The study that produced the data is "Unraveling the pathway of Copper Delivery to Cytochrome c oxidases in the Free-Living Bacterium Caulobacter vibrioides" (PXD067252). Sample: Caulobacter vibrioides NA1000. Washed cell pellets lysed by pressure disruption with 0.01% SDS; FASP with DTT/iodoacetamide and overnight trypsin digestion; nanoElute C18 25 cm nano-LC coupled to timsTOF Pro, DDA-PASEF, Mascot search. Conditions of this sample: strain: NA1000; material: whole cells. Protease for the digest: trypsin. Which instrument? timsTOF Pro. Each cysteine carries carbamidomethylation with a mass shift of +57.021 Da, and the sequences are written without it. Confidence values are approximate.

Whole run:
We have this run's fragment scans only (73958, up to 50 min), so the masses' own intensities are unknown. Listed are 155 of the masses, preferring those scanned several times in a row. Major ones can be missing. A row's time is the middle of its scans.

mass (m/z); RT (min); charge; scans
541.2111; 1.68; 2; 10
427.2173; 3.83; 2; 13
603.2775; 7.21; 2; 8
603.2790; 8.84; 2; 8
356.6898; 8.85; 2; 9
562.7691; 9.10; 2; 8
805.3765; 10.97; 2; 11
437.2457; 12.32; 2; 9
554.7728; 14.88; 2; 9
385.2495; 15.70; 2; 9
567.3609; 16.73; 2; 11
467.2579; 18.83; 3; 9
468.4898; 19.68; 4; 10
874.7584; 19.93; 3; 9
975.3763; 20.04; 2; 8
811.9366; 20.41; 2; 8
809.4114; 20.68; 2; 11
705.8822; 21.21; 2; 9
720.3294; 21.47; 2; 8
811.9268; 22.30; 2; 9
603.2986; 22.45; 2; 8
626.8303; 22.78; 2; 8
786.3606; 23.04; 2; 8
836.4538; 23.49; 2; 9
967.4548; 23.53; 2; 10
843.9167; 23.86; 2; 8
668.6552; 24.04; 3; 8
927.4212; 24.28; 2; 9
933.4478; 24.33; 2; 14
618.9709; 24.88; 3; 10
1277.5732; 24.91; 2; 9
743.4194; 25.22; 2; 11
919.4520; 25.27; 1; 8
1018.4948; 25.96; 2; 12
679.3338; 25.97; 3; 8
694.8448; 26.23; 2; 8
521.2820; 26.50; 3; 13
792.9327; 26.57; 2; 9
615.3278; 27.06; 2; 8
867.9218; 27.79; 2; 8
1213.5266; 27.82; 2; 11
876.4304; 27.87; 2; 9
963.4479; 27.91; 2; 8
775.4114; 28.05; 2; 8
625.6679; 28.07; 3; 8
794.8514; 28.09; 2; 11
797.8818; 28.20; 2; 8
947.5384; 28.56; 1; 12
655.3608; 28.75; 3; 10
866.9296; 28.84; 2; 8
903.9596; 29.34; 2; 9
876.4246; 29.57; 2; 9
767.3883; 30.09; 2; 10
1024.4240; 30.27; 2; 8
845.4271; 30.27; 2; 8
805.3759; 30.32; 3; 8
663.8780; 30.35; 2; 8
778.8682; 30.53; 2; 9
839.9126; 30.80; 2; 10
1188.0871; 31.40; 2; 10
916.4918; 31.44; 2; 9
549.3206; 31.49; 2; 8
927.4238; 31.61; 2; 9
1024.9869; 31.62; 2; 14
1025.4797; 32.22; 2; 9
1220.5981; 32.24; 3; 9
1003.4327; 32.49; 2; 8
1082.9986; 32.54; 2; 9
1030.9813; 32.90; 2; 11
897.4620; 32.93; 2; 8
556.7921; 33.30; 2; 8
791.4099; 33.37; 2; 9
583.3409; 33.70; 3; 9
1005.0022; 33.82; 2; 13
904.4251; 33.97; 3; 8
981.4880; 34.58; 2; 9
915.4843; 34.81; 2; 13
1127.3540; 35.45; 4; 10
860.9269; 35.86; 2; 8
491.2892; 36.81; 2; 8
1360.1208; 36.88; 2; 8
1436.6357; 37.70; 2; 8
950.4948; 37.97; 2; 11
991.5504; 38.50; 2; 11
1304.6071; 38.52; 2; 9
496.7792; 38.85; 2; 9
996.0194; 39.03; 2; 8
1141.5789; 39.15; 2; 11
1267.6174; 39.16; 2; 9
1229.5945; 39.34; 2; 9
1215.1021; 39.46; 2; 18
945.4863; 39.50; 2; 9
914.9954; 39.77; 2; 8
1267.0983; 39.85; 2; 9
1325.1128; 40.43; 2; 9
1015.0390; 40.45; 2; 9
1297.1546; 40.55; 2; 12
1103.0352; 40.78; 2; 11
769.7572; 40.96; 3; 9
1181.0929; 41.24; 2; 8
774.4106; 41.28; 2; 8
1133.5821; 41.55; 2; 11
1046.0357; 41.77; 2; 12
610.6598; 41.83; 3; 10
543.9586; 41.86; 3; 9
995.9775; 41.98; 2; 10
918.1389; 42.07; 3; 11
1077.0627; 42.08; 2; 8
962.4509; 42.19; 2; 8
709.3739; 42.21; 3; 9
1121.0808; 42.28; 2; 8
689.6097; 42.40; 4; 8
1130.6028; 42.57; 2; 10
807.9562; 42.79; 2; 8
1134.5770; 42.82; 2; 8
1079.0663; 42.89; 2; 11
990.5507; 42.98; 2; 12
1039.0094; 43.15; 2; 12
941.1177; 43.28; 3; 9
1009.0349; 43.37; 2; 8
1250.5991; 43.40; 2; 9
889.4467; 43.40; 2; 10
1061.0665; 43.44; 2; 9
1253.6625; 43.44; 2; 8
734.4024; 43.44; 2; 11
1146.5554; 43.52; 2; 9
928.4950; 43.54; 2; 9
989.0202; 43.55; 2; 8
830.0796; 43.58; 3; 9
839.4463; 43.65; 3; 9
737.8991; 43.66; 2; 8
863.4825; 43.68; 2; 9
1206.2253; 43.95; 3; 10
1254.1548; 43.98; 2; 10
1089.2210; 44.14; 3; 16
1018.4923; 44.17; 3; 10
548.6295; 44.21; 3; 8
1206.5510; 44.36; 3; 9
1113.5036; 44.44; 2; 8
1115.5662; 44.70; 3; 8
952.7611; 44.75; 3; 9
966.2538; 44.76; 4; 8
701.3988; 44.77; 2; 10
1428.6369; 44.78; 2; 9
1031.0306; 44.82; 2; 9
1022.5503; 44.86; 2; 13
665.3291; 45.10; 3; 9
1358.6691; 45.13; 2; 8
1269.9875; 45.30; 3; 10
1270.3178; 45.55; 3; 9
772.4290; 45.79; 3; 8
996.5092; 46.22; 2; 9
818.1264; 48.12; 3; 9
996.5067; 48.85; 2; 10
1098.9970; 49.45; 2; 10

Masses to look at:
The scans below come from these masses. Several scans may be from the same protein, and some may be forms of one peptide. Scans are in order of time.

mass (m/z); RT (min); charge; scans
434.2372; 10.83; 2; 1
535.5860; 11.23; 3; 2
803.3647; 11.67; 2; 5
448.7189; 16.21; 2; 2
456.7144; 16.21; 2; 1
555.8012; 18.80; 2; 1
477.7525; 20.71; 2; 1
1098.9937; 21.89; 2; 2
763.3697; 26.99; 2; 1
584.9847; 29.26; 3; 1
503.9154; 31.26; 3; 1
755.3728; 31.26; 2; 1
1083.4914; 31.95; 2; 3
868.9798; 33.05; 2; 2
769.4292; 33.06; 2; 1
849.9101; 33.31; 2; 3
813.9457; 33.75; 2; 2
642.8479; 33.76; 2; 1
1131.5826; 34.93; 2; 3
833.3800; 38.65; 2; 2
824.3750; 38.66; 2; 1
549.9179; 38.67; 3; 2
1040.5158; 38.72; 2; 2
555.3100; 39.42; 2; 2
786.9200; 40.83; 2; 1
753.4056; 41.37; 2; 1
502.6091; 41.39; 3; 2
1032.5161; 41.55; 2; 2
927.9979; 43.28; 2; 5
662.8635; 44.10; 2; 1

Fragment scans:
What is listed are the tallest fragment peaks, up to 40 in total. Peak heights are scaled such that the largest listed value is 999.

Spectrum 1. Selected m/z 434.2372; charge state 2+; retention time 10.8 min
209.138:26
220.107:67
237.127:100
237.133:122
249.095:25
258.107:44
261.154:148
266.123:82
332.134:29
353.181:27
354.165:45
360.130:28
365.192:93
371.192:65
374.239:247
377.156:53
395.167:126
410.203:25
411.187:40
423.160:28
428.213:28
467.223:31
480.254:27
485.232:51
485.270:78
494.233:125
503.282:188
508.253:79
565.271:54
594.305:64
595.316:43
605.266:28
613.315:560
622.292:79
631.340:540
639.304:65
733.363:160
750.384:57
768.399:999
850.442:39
Annotation: 261.15 is y3+; 374.24 is y4+; 503.28 is y5+; 631.34 is y6+; 768.40 is y7+; 237.13 is b2+; 365.19 is b3+; 494.23 is b4+; 485.27 is y5-H2O+; 750.38 is y7-H2O+; 209.14 is a2+; 258.11 is internal-QE; 266.12 is internal-HQ; 353.18 is internal-QEL-H2O; 371.19 is internal-QEL; 377.16 is internal-HQE-H2O; 395.17 is internal-HQE; 428.21 is internal-QELG; 508.25 is internal-HQEL
Best candidate: VHQELGGK 0.99
From: Aldehyde dehydrogenase (CCNA_00424, A0A0H3C6U9)

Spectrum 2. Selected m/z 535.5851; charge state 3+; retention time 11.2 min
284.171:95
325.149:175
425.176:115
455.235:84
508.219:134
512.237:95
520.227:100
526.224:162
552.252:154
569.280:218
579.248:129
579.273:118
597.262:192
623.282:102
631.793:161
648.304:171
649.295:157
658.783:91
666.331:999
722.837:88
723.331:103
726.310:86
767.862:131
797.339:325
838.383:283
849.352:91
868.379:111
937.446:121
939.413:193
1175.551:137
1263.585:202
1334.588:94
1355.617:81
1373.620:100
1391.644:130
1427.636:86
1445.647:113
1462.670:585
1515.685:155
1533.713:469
Annotation: 284.17 is y2+; 455.24 is y4+; 569.28 is y5+; 666.33 is y6+; 838.38 is y8+; 937.45 is y9+; 1175.55 is y11+; 631.79 is y12++; 1391.64 is y13+; 1462.67 is y14+; 1533.71 is y15+; 939.41 is b10+; 552.25 is y5-NH3+; 649.30 is y6-NH3+; 579.27 is y11-H2O++; 623.28 is y12-NH3++; 1373.62 is y13-H2O+; 1445.65 is y14-NH3+; 722.84 is y14-H2O++; 723.33 is y14-NH3++; 1515.69 is y15-H2O+; 325.15 is b4-H2O+; 425.18 is internal-AESH; 520.23 is internal-PNGNH
Best candidate: AAAESHTVGDPNGNHK 0.99
From: Aldehyde dehydrogenase (CCNA_00424, A0A0H3C6U9)

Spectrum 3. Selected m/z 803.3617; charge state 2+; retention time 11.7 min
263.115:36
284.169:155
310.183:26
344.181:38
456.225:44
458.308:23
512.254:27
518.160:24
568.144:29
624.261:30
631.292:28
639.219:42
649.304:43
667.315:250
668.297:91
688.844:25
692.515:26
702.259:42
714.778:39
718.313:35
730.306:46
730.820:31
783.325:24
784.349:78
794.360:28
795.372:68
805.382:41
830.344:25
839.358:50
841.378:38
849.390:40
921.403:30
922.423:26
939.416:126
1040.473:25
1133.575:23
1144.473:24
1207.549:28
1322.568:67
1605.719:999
Compared with scan 2, the neutral mass is about 0.98 Da heavier. The peaks in common include scan 2's b10+ and y2+. Shifted by that mass: that scan's y6+ to 667.32, y8+ to 839.36.
Annotation: 284.17 is y2+; 456.23 is y4+; 667.32 is y6+; 839.36 is y8+; 668.30 is b7+; 939.42 is b10+; 1207.55 is b13+; 1322.57 is b14+; 730.31 is b15++; 921.40 is b10-H2O+; 794.36 is precursor-H2O++; 1605.72 is precursor+
Best candidate: AAAESHTVGDPNGN[+0.9840]HK 0.80 / AAAESHTVGDPN[+0.9840]GNHK 0.05
From: Aldehyde dehydrogenase (CCNA_00424, A0A0H3C6U9)

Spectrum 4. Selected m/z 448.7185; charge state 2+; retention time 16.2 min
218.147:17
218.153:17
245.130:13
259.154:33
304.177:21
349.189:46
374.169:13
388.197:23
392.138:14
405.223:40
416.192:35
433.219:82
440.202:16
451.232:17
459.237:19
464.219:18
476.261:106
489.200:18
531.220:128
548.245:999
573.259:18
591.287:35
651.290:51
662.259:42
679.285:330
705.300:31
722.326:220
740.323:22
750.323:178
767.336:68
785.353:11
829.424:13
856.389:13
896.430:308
Annotation: 218.15 is y2+; 349.19 is y3+; 464.22 is y4+; 740.32 is y6+; 304.18 is b2+; 433.22 is b3+; 548.25 is b4+; 679.29 is b5+; 750.32 is b6+; 416.19 is b3-NH3+; 531.22 is b4-NH3+; 662.26 is b5-NH3+; 405.22 is a3+; 651.29 is a5+; 722.33 is a6+; 440.20 is precursor-NH3++; 896.43 is precursor+
Best candidate: RFEDMAK 0.99
From: Aldehyde dehydrogenase (CCNA_00424, A0A0H3C6U9)

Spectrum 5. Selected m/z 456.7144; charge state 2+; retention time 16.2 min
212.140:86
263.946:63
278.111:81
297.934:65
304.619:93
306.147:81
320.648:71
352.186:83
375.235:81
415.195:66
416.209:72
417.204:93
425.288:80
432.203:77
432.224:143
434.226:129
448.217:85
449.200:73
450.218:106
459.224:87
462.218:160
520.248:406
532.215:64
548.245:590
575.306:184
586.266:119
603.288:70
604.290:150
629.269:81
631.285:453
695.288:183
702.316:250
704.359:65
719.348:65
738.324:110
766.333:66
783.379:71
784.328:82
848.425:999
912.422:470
Compared with scan 4, the neutral mass is about 15.99 Da heavier. Shared peaks include scan 4's b4+. Moved by the same mass: that scan's b5+ to 695.29, b6+ to 766.33.
Annotation: 548.25 is b4+; 695.29 is b5+; 766.33 is b6+; 738.32 is y6-H2O+; 631.29 is b5-CH4SO+; 702.32 is b6-CH4SO+; 520.25 is a4+; 912.42 is precursor+
Best candidate: RFEDM[+15.9949]AK 0.90
From: Aldehyde dehydrogenase (CCNA_00424, A0A0H3C6U9)

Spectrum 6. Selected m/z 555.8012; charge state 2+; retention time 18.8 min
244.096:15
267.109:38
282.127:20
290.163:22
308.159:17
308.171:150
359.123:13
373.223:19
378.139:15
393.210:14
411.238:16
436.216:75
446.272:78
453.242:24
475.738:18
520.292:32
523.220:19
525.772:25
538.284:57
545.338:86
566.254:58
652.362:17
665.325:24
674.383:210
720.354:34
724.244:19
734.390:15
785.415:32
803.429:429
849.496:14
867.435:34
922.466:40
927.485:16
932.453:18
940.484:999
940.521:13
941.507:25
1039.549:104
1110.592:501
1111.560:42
Annotation: 446.27 is y4+; 545.34 is y5+; 674.38 is y6+; 803.43 is y7+; 940.48 is y8+; 1039.55 is y9+; 308.17 is b3+; 566.25 is b5+; 665.33 is b6+; 785.42 is y7-H2O+; 393.21 is y7-H2O++; 922.47 is y8-H2O+; 290.16 is b3-H2O+; 1110.59 is precursor+; 267.11 is internal-HE
Best candidate: AVHEEVGLTR 0.99
From: Integration host factor subunit alpha (ihfA, B8H546)

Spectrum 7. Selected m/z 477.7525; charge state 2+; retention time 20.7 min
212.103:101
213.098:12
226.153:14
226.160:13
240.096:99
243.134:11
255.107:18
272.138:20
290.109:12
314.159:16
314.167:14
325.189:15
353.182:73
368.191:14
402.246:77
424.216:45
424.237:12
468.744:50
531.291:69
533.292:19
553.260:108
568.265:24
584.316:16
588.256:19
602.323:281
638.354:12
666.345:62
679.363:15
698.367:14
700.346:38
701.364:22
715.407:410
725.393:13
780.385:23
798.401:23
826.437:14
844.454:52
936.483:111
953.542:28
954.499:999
Annotation: 402.25 is y3+; 531.29 is y4+; 602.32 is y5+; 715.41 is y6+; 826.44 is y7+; 240.10 is b2+; 353.18 is b3+; 424.22 is b4+; 553.26 is b5+; 666.35 is b6+; 780.39 is b7+; 272.14 is y2-NH3+; 584.32 is y5-H2O+; 212.10 is a2+; 325.19 is a3+; 468.74 is precursor-H2O++; 954.50 is precursor+; 243.13 is internal-EI; 314.17 is internal-IAE
Best candidate: QE[-18.0106]IAEINR 0.75
From: Keratin, type II cytoskeletal 6A (KRT6A, P02538, Homo sapiens) (or a close relative), a common contaminant, if the peptide is right

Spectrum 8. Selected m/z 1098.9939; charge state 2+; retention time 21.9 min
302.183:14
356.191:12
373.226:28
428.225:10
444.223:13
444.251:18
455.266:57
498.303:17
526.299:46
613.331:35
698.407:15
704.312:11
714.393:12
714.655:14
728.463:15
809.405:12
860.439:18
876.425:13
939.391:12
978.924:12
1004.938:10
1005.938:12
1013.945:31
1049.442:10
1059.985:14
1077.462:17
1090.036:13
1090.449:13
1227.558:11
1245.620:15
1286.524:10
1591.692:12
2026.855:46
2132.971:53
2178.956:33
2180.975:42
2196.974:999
Annotation: 373.23 is y3+; 444.25 is y4+; 1077.46 is y10+; 2026.86 is y20+; 1013.95 is y20++; 356.19 is b5+; 455.27 is b6+; 526.30 is b7+; 613.33 is b8+; 1004.94 is y20-H2O++; 498.30 is a7+; 2196.97 is precursor+
Best candidate: AVAGGVASVM[+15.9949]M[+15.9949]NSGQSCNAPTR 0.90
From: Aldehyde dehydrogenase (CCNA_00424, A0A0H3C6U9)

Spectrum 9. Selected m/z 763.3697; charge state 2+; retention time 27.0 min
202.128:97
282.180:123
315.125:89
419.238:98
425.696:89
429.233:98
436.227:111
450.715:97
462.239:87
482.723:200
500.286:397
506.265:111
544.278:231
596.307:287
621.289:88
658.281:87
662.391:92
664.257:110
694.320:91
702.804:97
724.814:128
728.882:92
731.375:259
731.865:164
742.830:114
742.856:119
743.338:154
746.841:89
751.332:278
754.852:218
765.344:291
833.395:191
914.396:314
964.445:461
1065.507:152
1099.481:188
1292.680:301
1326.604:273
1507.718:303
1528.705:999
Annotation: 500.29 is y4+; 964.45 is y8+; 482.72 is y8++; 1065.51 is y9+; 425.70 is y7-NH3++; 544.28 is b5-H2O+; 731.38 is precursor-CH4SO++; 754.85 is precursor-NH3++
Best candidate: M[+15.9949]SLLTPDHDPVER 0.90
From: histidine kinase (phoR, A0A0H3C6G0)

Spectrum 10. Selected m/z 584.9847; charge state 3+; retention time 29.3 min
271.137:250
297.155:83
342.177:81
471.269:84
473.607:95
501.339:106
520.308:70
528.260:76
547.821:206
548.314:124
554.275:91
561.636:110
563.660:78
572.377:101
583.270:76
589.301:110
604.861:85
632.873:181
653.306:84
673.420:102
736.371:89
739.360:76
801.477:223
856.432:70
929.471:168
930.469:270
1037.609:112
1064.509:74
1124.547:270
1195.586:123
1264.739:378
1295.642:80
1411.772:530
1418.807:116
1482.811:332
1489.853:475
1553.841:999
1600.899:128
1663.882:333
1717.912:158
Annotation: 501.34 is y5+; 572.38 is y6+; 673.42 is y7+; 801.48 is y8+; 1037.61 is y10+; 547.82 is y11++; 1264.74 is y13+; 632.87 is y13++; 1411.77 is y14+; 1482.81 is y15+; 1553.84 is y16+; 271.14 is b3+; 342.18 is b4+; 1418.81 is y15-CH4SO+; 1489.85 is y16-CH4SO+; 1663.88 is y17-H2O+
Best candidate: AQAAM[+15.9949]GIGHVQTAAAVLK 0.99
From: Aldehyde dehydrogenase (CCNA_00424, A0A0H3C6U9)

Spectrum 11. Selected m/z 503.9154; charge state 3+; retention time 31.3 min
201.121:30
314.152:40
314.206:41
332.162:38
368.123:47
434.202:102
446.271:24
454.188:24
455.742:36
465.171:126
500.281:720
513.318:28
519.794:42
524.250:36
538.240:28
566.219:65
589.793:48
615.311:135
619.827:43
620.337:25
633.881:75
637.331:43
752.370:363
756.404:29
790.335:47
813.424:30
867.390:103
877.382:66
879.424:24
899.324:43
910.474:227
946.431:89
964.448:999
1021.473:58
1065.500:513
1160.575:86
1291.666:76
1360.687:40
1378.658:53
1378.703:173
Relative to scan 9, the neutral mass is about 16.00 Da lighter. Shared peaks include that scan's y4+, y8+ and y9+.
Annotation: 500.28 is y4+; 615.31 is y5+; 752.37 is y6+; 867.39 is y7+; 434.20 is y7++; 964.45 is y8+; 1065.50 is y9+; 589.79 is y10++; 1291.67 is y11+; 1378.70 is y12+; 332.16 is b3+; 946.43 is y8-H2O+; 524.25 is y9-H2O++; 1160.58 is y10-H2O+; 637.33 is y11-H2O++; 1360.69 is y12-H2O+; 314.15 is b3-H2O+; 201.12 is internal-SL; 314.21 is internal-SLL; 368.12 is internal-DHD; 465.17 is internal-PDHD
Best candidate: MSLLTPDHDPVER 0.99
From: histidine kinase (phoR, A0A0H3C6G0)

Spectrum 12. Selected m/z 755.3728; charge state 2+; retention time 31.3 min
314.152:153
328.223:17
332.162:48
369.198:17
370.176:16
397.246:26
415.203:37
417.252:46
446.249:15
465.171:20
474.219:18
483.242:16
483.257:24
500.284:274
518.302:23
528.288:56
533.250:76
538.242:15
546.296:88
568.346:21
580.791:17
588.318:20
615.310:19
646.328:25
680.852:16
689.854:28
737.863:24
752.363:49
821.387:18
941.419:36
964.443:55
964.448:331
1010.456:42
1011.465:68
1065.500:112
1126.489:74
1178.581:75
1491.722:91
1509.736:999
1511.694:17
The same neutral mass as scan 11, in a different charge state and at about the same time. The peaks in common include scan 11's b3+, y4+, y5+, y6+, y8+ and y9+.
Annotation: 500.28 is y4+; 615.31 is y5+; 752.36 is y6+; 964.45 is y8+; 1065.50 is y9+; 533.25 is y9++; 1178.58 is y10+; 646.33 is y11++; 689.85 is y12++; 332.16 is b3+; 546.30 is b5+; 1010.46 is b9+; 483.26 is y4-NH3+; 474.22 is y8-NH3++; 580.79 is y10-H2O++; 680.85 is y12-H2O++; 314.15 is b3-H2O+; 528.29 is b5-H2O+; 518.30 is a5+; 1509.74 is precursor+; 328.22 is internal-LLT; 465.17 is internal-PDHD
Best candidate: MSLLTPDHDPVER 0.99
From: histidine kinase (phoR, A0A0H3C6G0)

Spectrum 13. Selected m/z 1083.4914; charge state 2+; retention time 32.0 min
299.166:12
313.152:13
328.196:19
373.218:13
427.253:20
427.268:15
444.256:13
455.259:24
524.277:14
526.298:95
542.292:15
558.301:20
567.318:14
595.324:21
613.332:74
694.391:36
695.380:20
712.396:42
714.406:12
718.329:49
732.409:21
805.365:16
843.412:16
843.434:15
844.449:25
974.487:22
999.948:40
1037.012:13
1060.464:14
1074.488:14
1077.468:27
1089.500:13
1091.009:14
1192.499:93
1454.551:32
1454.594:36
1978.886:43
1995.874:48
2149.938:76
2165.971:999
Compared with scan 8, this peptide measures about 31.00 Da lighter. Shared peaks include that scan's b6+, b7+, b8+, y3+, y4+ and y10+. Moved by the same mass: that scan's y20+ to 1995.87.
Annotation: 373.22 is y3+; 444.26 is y4+; 558.30 is y5+; 718.33 is y6+; 805.37 is y7+; 1077.47 is y10+; 1192.50 is y11+; 1454.59 is y13+; 1995.87 is y20+; 299.17 is b4+; 455.26 is b6+; 526.30 is b7+; 613.33 is b8+; 712.40 is b9+; 843.43 is b10+; 974.49 is b11+; 1089.50 is b12+; 1060.46 is y10-NH3+; 595.32 is b8-H2O+; 694.39 is b9-H2O+; 427.27 is a6+; 1074.49 is precursor-H2O++; 2165.97 is precursor+
Best candidate: AVAGGVASVMMN[+0.9840]SGQSCNAPTR 0.99
From: Aldehyde dehydrogenase (CCNA_00424, A0A0H3C6U9)

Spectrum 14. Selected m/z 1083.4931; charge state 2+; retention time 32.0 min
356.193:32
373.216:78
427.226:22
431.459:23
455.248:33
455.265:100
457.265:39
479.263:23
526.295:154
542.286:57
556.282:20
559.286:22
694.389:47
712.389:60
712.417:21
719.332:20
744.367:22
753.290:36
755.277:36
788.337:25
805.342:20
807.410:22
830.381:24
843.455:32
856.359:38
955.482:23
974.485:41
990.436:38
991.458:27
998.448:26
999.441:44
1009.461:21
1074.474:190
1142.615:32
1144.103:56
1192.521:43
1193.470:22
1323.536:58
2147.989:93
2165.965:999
Annotation: 373.22 is y3+; 990.44 is y9+; 1192.52 is y11+; 1323.54 is y12+; 856.36 is y16++; 998.45 is y20++; 356.19 is b5+; 455.27 is b6+; 526.30 is b7+; 712.39 is b9+; 843.46 is b10+; 974.49 is b11+; 427.23 is y4-NH3+; 788.34 is y7-NH3+; 694.39 is b9-H2O+; 1074.47 is precursor-H2O++; 2165.97 is precursor+
Best candidate: AVAGGVASVMMN[+0.9840]SGQSCNAPTR 0.45 / AVAGGVASVMMNSGQSCN[+0.9840]APTR 0.40
From: Aldehyde dehydrogenase (CCNA_00424, A0A0H3C6U9)

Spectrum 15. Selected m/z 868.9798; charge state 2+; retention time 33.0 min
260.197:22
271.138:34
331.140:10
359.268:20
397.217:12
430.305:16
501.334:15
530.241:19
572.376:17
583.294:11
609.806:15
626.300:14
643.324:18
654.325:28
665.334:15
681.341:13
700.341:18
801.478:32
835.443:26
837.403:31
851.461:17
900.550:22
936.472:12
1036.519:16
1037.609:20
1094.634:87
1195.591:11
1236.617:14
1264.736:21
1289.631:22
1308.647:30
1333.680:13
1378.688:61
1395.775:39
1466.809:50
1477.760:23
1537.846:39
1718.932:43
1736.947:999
Against scan 10, the neutral mass is about 15.99 Da lighter. The peaks in common include scan 10's b3+, y5+, y6+, y8+, y10+ and y13+. Shifted by that mass: that scan's y14+ to 1395.78, y15+ to 1466.81, y16+ to 1537.85.
Annotation: 260.20 is y2+; 359.27 is y3+; 430.31 is y4+; 501.33 is y5+; 572.38 is y6+; 801.48 is y8+; 900.55 is y9+; 1037.61 is y10+; 1094.63 is y11+; 1264.74 is y13+; 1395.78 is y14+; 1466.81 is y15+; 1537.85 is y16+; 271.14 is b3+; 530.24 is b6+; 643.32 is b7+; 700.34 is b8+; 837.40 is b9+; 936.47 is b10+; 583.29 is b12++; 1236.62 is b13+; 654.33 is b14++; 1378.69 is b15+; 1477.76 is b16+; 626.30 is b7-NH3+; 609.81 is b13-H2O++; 1289.63 is b14-H2O+; 681.34 is b15-NH3++; 1736.95 is precursor+
Best candidate: AQAAMGIGHVQTAAAVLK 0.99
From: Aldehyde dehydrogenase (CCNA_00424, A0A0H3C6U9)

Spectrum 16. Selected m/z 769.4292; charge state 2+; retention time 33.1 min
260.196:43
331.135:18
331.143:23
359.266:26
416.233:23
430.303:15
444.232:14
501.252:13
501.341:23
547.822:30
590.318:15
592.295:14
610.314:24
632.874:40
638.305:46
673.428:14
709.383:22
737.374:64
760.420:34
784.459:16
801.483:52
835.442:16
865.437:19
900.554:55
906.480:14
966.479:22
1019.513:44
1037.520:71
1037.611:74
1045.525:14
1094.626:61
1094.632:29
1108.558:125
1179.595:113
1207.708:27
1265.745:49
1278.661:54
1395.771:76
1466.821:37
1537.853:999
Against scan 15, this peptide measures about 199.10 Da lighter. Recurring here: that scan's y4+, y5+, y8+, y9+, y10+, y11+, y14+ and y15+. Shifted by that mass: scan 15's b6+ to 331.14 (b4+ here), b7+ to 444.23 (b5+ here), b8+ to 501.25 (b6+ here), b9+ to 638.31 (b7+ here), b10+ to 737.37 (b8+ here).
Annotation: 260.20 is y2+; 359.27 is y3+; 430.30 is y4+; 501.34 is y5+; 673.43 is y7+; 801.48 is y8+; 900.55 is y9+; 1037.61 is y10+; 1094.63 is y11+; 547.82 is y11++; 1207.71 is y12+; 632.87 is y13++; 1395.77 is y14+; 1466.82 is y15+; 331.14 is b4+; 444.23 is b5+; 501.25 is b6+; 638.31 is b7+; 737.37 is b8+; 865.44 is b9+; 966.48 is b10+; 1037.52 is b11+; 1108.56 is b12+; 1179.60 is b13+; 1278.66 is b14+; 784.46 is y8-NH3+; 1019.51 is b11-H2O+; 416.23 is a5+; 610.31 is a7+; 709.38 is a8+; 760.42 is precursor-H2O++; 1537.85 is precursor+
Best candidate: AAMGIGHVQTAAAVLK 0.99
From: Aldehyde dehydrogenase (CCNA_00424, A0A0H3C6U9)

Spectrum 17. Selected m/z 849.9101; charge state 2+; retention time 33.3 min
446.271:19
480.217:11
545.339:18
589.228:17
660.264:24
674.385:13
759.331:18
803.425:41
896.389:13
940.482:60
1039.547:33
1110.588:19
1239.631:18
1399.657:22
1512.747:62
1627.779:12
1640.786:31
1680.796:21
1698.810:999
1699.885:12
Against scan 6, this peptide measures about 588.22 Da heavier. The peaks in common include scan 6's y4+, y5+, y6+, y7+, y8+ and y9+. Moved by the same mass: that scan's b3+ to 896.39 (b8+ here).
Annotation: 446.27 is y4+; 545.34 is y5+; 674.39 is y6+; 803.43 is y7+; 940.48 is y8+; 1039.55 is y9+; 1110.59 is y10+; 1239.63 is y11+; 1399.66 is y12+; 1512.75 is y13+; 1627.78 is y14+; 589.23 is b5+; 660.26 is b6+; 759.33 is b7+; 896.39 is b8+; 1698.81 is precursor+
Best candidate: ADLCEAVHEEVGLTR 0.99
From: Integration host factor subunit alpha (ihfA, B8H546)

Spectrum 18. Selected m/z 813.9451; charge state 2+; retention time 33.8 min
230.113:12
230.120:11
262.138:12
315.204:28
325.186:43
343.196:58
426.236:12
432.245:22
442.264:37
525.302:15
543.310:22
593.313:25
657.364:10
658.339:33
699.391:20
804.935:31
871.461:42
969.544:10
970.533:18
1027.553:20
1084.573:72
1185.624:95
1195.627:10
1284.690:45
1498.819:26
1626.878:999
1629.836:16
Annotation: 262.14 is y2+; 432.25 is y4+; 658.34 is y6+; 871.46 is y8+; 970.53 is y9+; 1027.55 is y10+; 1084.57 is y11+; 1185.62 is y12+; 593.31 is y12++; 1284.69 is y13+; 699.39 is y14++; 1498.82 is y15+; 230.11 is b3+; 343.20 is b4+; 442.26 is b5+; 543.31 is b6+; 969.54 is b11+; 325.19 is b4-H2O+; 525.30 is b6-H2O+; 315.20 is a4+; 804.94 is precursor-H2O++; 1626.88 is precursor+
Best candidate: GATLVTGGVGRPEGLDK 0.99
From: Aldehyde dehydrogenase (CCNA_00424, A0A0H3C6U9)

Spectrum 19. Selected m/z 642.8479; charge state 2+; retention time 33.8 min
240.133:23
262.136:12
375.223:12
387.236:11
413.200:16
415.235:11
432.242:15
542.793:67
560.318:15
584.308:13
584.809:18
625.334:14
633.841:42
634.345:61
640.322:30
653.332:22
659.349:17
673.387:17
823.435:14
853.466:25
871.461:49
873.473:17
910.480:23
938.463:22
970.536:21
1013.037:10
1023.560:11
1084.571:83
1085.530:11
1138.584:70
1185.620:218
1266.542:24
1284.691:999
Relative to scan 18, this peptide measures about 342.19 Da lighter. Shared peaks include scan 18's y2+, y4+, y8+, y9+, y11+ and y12+.
Annotation: 262.14 is y2+; 375.22 is y3+; 432.24 is y4+; 871.46 is y8+; 970.54 is y9+; 1084.57 is y11+; 542.79 is y11++; 1185.62 is y12+; 853.47 is b9+; 910.48 is b10+; 1023.56 is b11+; 1138.58 is b12+; 640.32 is y6-H2O+; 584.31 is y12-H2O++; 584.81 is y12-NH3++; 240.13 is b3-H2O+; 633.84 is precursor-H2O++; 634.35 is precursor-NH3++; 1284.69 is precursor+
Best candidate: VTGGVGRPEGLDK 0.99
From: Aldehyde dehydrogenase (CCNA_00424, A0A0H3C6U9)

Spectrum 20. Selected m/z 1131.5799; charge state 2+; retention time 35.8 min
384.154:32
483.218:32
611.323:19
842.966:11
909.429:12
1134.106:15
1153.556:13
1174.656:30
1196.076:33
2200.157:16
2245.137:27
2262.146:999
Annotation: 384.15 is b3+; 483.22 is b4+; 611.32 is b5+; 2262.15 is precursor+
Best candidate: GYYVKPTVFANVTNEM[+15.9949]TIAK 0.60
From: Aldehyde dehydrogenase (CCNA_00424, A0A0H3C6U9), if the peptide is right

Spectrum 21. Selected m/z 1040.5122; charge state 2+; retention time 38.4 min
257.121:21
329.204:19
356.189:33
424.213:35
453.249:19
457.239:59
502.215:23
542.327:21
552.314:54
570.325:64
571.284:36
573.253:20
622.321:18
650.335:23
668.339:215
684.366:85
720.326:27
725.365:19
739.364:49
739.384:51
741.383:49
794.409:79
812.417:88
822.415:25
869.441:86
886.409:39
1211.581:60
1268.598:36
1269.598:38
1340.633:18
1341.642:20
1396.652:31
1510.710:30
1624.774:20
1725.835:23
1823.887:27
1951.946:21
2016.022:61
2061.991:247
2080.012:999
Annotation: 424.21 is y4+; 571.28 is y5+; 668.34 is y6+; 739.38 is y7+; 886.41 is y8+; 1211.58 is y11+; 1268.60 is y12+; 1396.65 is y14+; 1510.71 is y15+; 1823.89 is y18+; 1951.95 is y19+; 257.12 is b3+; 356.19 is b4+; 457.24 is b5+; 570.33 is b6+; 684.37 is b7+; 741.38 is b8+; 812.42 is b9+; 869.44 is b10+; 1341.64 is b14+; 822.42 is y8-CH4SO+; 552.31 is b6-H2O+; 794.41 is b9-H2O+; 542.33 is a6+; 2080.01 is precursor+; 1269.60 is y12+ M+1
Best candidate: AGQVTLNGAGPDLM[+15.9949]APFGGYK 0.99
From: Aldehyde dehydrogenase (CCNA_00424, A0A0H3C6U9)

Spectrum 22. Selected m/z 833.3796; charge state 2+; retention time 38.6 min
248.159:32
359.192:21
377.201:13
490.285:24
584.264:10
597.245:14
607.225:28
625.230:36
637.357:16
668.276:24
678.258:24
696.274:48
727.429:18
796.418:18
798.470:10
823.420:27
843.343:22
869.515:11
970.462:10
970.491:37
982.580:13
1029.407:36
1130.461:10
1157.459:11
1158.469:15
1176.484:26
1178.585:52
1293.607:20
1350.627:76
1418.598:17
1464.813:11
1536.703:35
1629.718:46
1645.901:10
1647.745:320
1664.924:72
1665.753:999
Annotation: 248.16 is y2+; 377.20 is y3+; 490.29 is y4+; 637.36 is y5+; 823.42 is y7+; 970.49 is y8+; 1178.59 is y10+; 1293.61 is y11+; 1350.63 is y12+; 1536.70 is y13+; 625.23 is b5+; 696.27 is b6+; 843.34 is b7+; 1029.41 is b9+; 1176.48 is b10+; 1418.60 is b12+; 359.19 is y3-H2O+; 607.23 is b5-H2O+; 678.26 is b6-H2O+; 1158.47 is b10-H2O+; 597.25 is a5+; 668.28 is a6+; 1665.75 is precursor+
Best candidate: EWGDHAFGEFLETK 0.99
From: Aldehyde dehydrogenase (CCNA_00424, A0A0H3C6U9)

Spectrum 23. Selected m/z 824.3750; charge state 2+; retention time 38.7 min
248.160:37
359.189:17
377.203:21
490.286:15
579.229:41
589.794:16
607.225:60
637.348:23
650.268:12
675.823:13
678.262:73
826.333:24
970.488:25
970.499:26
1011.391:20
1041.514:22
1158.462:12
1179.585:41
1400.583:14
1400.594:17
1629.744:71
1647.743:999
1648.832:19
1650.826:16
Relative to scan 22, the neutral mass is about 18.01 Da lighter. Shared peaks include that scan's y2+, y3+, y4+, y5+ and y8+. Shifted by that mass: that scan's b5+ to 607.23, b6+ to 678.26, b9+ to 1011.39, b10+ to 1158.46, b12+ to 1400.59.
Annotation: 248.16 is y2+; 377.20 is y3+; 490.29 is y4+; 637.35 is y5+; 970.49 is y8+; 1041.51 is y9+; 589.79 is y10++; 675.82 is y12++; 607.23 is b5+; 678.26 is b6+; 1011.39 is b9+; 1158.46 is b10+; 1400.59 is b12+; 359.19 is y3-H2O+; 579.23 is a5+; 650.27 is a6+; 1647.74 is precursor+
Best candidate: [-18.0106]-EWGDHAFGEFLETK 0.70
From: Aldehyde dehydrogenase (CCNA_00424, A0A0H3C6U9), if the peptide is right

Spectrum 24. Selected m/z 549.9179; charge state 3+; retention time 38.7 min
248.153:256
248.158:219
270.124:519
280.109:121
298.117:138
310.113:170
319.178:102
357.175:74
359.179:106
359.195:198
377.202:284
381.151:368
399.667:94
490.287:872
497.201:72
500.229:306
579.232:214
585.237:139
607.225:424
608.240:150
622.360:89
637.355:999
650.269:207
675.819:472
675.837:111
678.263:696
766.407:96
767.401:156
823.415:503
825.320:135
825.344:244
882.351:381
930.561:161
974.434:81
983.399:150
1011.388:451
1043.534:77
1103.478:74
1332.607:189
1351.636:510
Relative to scan 22, this peptide measures about 18.01 Da lighter. The peaks in common include scan 22's y2+, y3+, y4+, y5+ and y7+. Moved by the same mass: that scan's b5+ to 607.23, b6+ to 678.26, b7+ to 825.32, b9+ to 1011.39.
Annotation: 248.16 is y2+; 377.20 is y3+; 490.29 is y4+; 637.36 is y5+; 319.18 is y5++; 766.41 is y6+; 823.42 is y7+; 675.82 is y12++; 298.12 is b2+; 607.23 is b5+; 678.26 is b6+; 825.32 is b7+; 882.35 is b8+; 1011.39 is b9+; 359.20 is y3-H2O+; 1332.61 is y12-H2O+; 280.11 is b2-H2O+; 497.20 is b9-H2O++; 270.12 is a2+; 579.23 is a5+; 650.27 is a6+; 983.40 is a9+; 310.11 is internal-GDH; 381.15 is internal-GDHA
Best candidate: [-18.0106]-EWGDHAFGEFLETK 0.70
From: Aldehyde dehydrogenase (CCNA_00424, A0A0H3C6U9), if the peptide is right

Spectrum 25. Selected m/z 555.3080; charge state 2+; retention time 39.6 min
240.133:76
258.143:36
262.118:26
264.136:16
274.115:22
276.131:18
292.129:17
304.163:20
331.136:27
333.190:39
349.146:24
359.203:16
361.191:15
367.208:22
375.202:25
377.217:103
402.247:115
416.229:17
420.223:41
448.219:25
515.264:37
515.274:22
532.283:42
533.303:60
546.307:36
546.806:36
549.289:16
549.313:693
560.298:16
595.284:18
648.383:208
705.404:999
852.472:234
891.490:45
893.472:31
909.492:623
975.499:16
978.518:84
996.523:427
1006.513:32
Annotation: 402.25 is y3+; 549.31 is y4+; 648.38 is y5+; 705.40 is y6+; 852.47 is y7+; 909.49 is y8+; 996.52 is y9+; 258.14 is b3+; 532.28 is y4-NH3+; 978.52 is y9-H2O+; 240.13 is b3-H2O+; 546.31 is precursor-H2O++; 262.12 is internal-GFG; 292.13 is internal-SGF; 304.16 is internal-FGV; 375.20 is internal-VFQ; 546.81 is precursor-H2O++ M+1
Best candidate: LSGFGVFQVR 0.99
From: Integration host factor subunit alpha (ihfA, B8H546)

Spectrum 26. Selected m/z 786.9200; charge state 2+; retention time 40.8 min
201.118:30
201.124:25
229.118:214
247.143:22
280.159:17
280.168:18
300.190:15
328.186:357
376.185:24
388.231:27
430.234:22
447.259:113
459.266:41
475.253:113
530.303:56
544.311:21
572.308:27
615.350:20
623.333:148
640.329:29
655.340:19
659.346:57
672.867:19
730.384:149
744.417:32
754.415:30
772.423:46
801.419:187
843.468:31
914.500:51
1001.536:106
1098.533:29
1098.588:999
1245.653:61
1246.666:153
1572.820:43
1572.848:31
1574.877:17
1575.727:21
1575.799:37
Annotation: 388.23 is y4+; 459.27 is y5+; 530.30 is y6+; 730.38 is y8+; 801.42 is y9+; 1001.54 is y11+; 1098.59 is y12+; 1245.65 is y13+; 623.33 is y13++; 672.87 is y14++; 229.12 is b2+; 328.19 is b3+; 475.25 is b4+; 572.31 is b5+; 659.35 is b6+; 772.42 is b7+; 843.47 is b8+; 914.50 is b9+; 754.42 is b7-H2O+; 201.12 is a2+; 300.19 is a3+; 447.26 is a4+; 544.31 is a5+; 247.14 is internal-VF; 376.19 is internal-EVF
Best candidate: VEVFPSLAAEAAAAAR 0.99
From: histidine kinase (phoR, A0A0H3C6G0)

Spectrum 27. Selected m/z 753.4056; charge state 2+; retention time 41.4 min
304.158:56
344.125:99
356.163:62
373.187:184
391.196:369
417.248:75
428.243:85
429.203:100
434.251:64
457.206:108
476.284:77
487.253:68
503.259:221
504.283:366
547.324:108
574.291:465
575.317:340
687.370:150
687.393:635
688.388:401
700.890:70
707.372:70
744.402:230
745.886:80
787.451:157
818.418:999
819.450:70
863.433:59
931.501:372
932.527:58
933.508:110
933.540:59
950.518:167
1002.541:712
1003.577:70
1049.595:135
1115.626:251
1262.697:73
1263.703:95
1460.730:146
Annotation: 304.16 is y2+; 503.26 is y4+; 574.29 is y5+; 687.37 is y6+; 818.42 is y7+; 931.50 is y8+; 1002.54 is y9+; 1115.63 is y10+; 1262.70 is y11+; 391.20 is b3+; 504.28 is b4+; 575.32 is b5+; 819.45 is b7+; 932.53 is b8+; 1003.58 is b9+; 687.39 is y12-NH3++; 373.19 is b3-H2O+; 487.25 is b4-NH3+; 476.28 is a4+; 547.32 is a5+; 744.40 is precursor-H2O++; 1263.70 is y11+ M+1
Best candidate: DKFLAIMLAQAER 0.90
From: histidine kinase (phoR, A0A0H3C6G0)

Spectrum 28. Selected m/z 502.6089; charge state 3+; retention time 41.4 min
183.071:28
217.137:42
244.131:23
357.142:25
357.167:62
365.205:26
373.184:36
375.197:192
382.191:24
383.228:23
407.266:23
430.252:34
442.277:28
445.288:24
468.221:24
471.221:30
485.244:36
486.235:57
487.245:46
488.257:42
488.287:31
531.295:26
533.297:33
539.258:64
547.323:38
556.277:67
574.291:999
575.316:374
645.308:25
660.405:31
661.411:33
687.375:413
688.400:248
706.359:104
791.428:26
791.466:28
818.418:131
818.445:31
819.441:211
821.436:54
Same neutral mass as scan 27, in a different charge state and at about the same time. Shared peaks include that scan's b5+, b7+, y5+, y6+ and y7+.
Annotation: 375.20 is y3+; 574.29 is y5+; 687.38 is y6+; 818.42 is y7+; 244.13 is b2+; 575.32 is b5+; 688.40 is b6+; 819.44 is b7+; 485.24 is y4-H2O+; 556.28 is y5-H2O+; 373.18 is b3-H2O+; 547.32 is a5+; 660.41 is a6+
Best candidate: DKFLAIMLAQAER 0.99
From: histidine kinase (phoR, A0A0H3C6G0)

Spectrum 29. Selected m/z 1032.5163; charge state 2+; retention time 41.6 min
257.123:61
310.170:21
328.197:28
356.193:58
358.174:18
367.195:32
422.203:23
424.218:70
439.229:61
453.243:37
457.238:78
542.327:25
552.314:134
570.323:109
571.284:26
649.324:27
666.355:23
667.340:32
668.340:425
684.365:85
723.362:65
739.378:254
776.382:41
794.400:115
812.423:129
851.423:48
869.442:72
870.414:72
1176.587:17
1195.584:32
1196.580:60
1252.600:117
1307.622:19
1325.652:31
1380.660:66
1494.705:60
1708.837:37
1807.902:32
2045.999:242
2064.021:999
Relative to scan 21, the neutral mass is about 15.99 Da lighter. Recurring here: scan 21's b6+, b7+, b9+, b10+, y4+, y5+, y6+ and y7+. Shifted by that mass: that scan's b14+ to 1325.65, y8+ to 870.41, y11+ to 1195.58, y12+ to 1252.60, y14+ to 1380.66.
Annotation: 310.17 is y2+; 367.20 is y3+; 424.22 is y4+; 571.28 is y5+; 668.34 is y6+; 739.38 is y7+; 870.41 is y8+; 1195.58 is y11+; 1252.60 is y12+; 1380.66 is y14+; 1494.71 is y15+; 1708.84 is y17+; 1807.90 is y18+; 257.12 is b3+; 356.19 is b4+; 457.24 is b5+; 570.32 is b6+; 684.37 is b7+; 812.42 is b9+; 869.44 is b10+; 1325.65 is b14+; 439.23 is b5-H2O+; 552.31 is b6-H2O+; 666.36 is b7-H2O+; 667.34 is b7-NH3+; 851.42 is b10-H2O+; 1176.59 is b13-H2O+; 1307.62 is b14-H2O+; 328.20 is a4+; 542.33 is a6+; 2064.02 is precursor+
Best candidate: AGQVTLNGAGPDLMAPFGGYK 0.99
From: Aldehyde dehydrogenase (CCNA_00424, A0A0H3C6U9)

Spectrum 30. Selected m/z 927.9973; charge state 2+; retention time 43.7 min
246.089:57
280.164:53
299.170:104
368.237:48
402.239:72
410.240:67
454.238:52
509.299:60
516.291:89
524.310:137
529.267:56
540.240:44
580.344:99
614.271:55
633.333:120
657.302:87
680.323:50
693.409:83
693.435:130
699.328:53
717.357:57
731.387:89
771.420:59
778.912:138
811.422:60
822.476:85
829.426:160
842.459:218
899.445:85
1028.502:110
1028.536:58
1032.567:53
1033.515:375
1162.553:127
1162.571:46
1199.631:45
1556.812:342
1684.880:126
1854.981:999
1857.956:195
Annotation: 633.33 is y5+; 1033.52 is y9+; 1162.55 is y10+; 1556.81 is y14+; 778.91 is y14++; 1684.88 is y16+; 299.17 is b4+; 509.30 is b6+; 580.34 is b7+; 693.44 is b8+; 822.48 is b9+; 1032.57 is b11-H2O+; 1854.98 is precursor+; 524.31 is internal-PLAIE
Best candidate: AVGAPLAIEPMTAPVFDR 0.90
From: Type II secretion system protein E (pulE, A0A0H3C4M2)

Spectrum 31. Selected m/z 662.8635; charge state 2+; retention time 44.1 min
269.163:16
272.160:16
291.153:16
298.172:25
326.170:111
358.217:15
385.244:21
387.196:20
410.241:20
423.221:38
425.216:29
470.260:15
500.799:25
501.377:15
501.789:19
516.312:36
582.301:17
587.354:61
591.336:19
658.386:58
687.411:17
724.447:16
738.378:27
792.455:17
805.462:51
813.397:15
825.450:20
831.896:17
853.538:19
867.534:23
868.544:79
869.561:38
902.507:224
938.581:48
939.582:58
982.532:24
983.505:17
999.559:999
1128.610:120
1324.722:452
Annotation: 516.31 is y4+; 587.35 is y5+; 658.39 is y6+; 805.46 is y7+; 902.51 is y8+; 999.56 is y9+; 1128.61 is y10+; 326.17 is b3+; 423.22 is b4+; 738.38 is b7+; 982.53 is y9-NH3+; 298.17 is a3+; 1324.72 is precursor+
Best candidate: PVEPPFAAILDR 0.99
From: histidine kinase (phoR, A0A0H3C6G0)

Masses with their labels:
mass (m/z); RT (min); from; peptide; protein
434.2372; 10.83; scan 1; VHQELGGK; Aldehyde dehydrogenase (A0A0H3C6U9)
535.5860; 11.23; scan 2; AAAESHTVGDPNGNHK; Aldehyde dehydrogenase (A0A0H3C6U9)
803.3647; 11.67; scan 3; AAAESHTVGDPNGN[+0.9840]HK (site uncertain); Aldehyde dehydrogenase (A0A0H3C6U9)
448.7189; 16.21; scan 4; RFEDMAK; Aldehyde dehydrogenase (A0A0H3C6U9)
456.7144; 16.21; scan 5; RFEDM[+15.9949]AK; Aldehyde dehydrogenase (A0A0H3C6U9)
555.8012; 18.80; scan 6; AVHEEVGLTR; ihfA
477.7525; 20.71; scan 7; QE[-18.0106]IAEINR (uncertain); KRT6A of Homo sapiens (or a close relative), a contaminant, if the peptide is right
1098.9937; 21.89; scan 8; AVAGGVASVM[+15.9949]M[+15.9949]NSGQSCNAPTR; Aldehyde dehydrogenase (A0A0H3C6U9)
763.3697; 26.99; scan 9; M[+15.9949]SLLTPDHDPVER; phoR
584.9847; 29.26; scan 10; AQAAM[+15.9949]GIGHVQTAAAVLK; Aldehyde dehydrogenase (A0A0H3C6U9)
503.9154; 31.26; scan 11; MSLLTPDHDPVER; phoR
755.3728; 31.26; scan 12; MSLLTPDHDPVER; phoR
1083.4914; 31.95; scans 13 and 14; AVAGGVASVMMN[+0.9840]SGQSCNAPTR; Aldehyde dehydrogenase (A0A0H3C6U9)
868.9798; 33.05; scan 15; AQAAMGIGHVQTAAAVLK; Aldehyde dehydrogenase (A0A0H3C6U9)
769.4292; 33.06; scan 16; AAMGIGHVQTAAAVLK; Aldehyde dehydrogenase (A0A0H3C6U9)
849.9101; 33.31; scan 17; ADLCEAVHEEVGLTR; ihfA
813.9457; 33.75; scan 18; GATLVTGGVGRPEGLDK; Aldehyde dehydrogenase (A0A0H3C6U9)
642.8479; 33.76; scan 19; VTGGVGRPEGLDK; Aldehyde dehydrogenase (A0A0H3C6U9)
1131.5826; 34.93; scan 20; GYYVKPTVFANVTNEM[+15.9949]TIAK (uncertain); Aldehyde dehydrogenase (A0A0H3C6U9), if the peptide is right
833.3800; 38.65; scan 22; EWGDHAFGEFLETK; Aldehyde dehydrogenase (A0A0H3C6U9)
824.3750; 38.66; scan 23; [-18.0106]-EWGDHAFGEFLETK (uncertain); Aldehyde dehydrogenase (A0A0H3C6U9), if the peptide is right
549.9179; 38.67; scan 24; [-18.0106]-EWGDHAFGEFLETK (uncertain); Aldehyde dehydrogenase (A0A0H3C6U9), if the peptide is right
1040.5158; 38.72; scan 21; AGQVTLNGAGPDLM[+15.9949]APFGGYK; Aldehyde dehydrogenase (A0A0H3C6U9)
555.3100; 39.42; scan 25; LSGFGVFQVR; ihfA
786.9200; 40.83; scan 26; VEVFPSLAAEAAAAAR; phoR
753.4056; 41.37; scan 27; DKFLAIMLAQAER; phoR
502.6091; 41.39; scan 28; DKFLAIMLAQAER; phoR
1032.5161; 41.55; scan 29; AGQVTLNGAGPDLMAPFGGYK; Aldehyde dehydrogenase (A0A0H3C6U9)
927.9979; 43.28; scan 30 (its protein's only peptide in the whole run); AVGAPLAIEPMTAPVFDR; pulE (rests on one peptide)
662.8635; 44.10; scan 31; PVEPPFAAILDR; phoR

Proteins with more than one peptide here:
- Scans 1, 2, 3, 4, 5, 8, 10, 13, 14, 15, 16, 18, 19, 21, 22 and 29: 10 peptides of Aldehyde dehydrogenase (CCNA_00424, A0A0H3C6U9). These scans cover residues 80-86, 102-119, 242-249, 263-284, 301-316, 340-356, 427-447 and 454-467 of its 479 residues. Scans 20, 23 and 24 may belong here too.
- Scans 6, 17 and 25: 3 peptides of Integration host factor subunit alpha (ihfA, B8H546). These scans cover residues 9-23 and 49-58 of its 100 residues.
- Scans 9, 11, 12, 26, 27, 28 and 31: 4 peptides of histidine kinase (phoR, A0A0H3C6G0). These scans cover residues 79-90, 239-251, 343-358 and 365-377 of its 471 residues.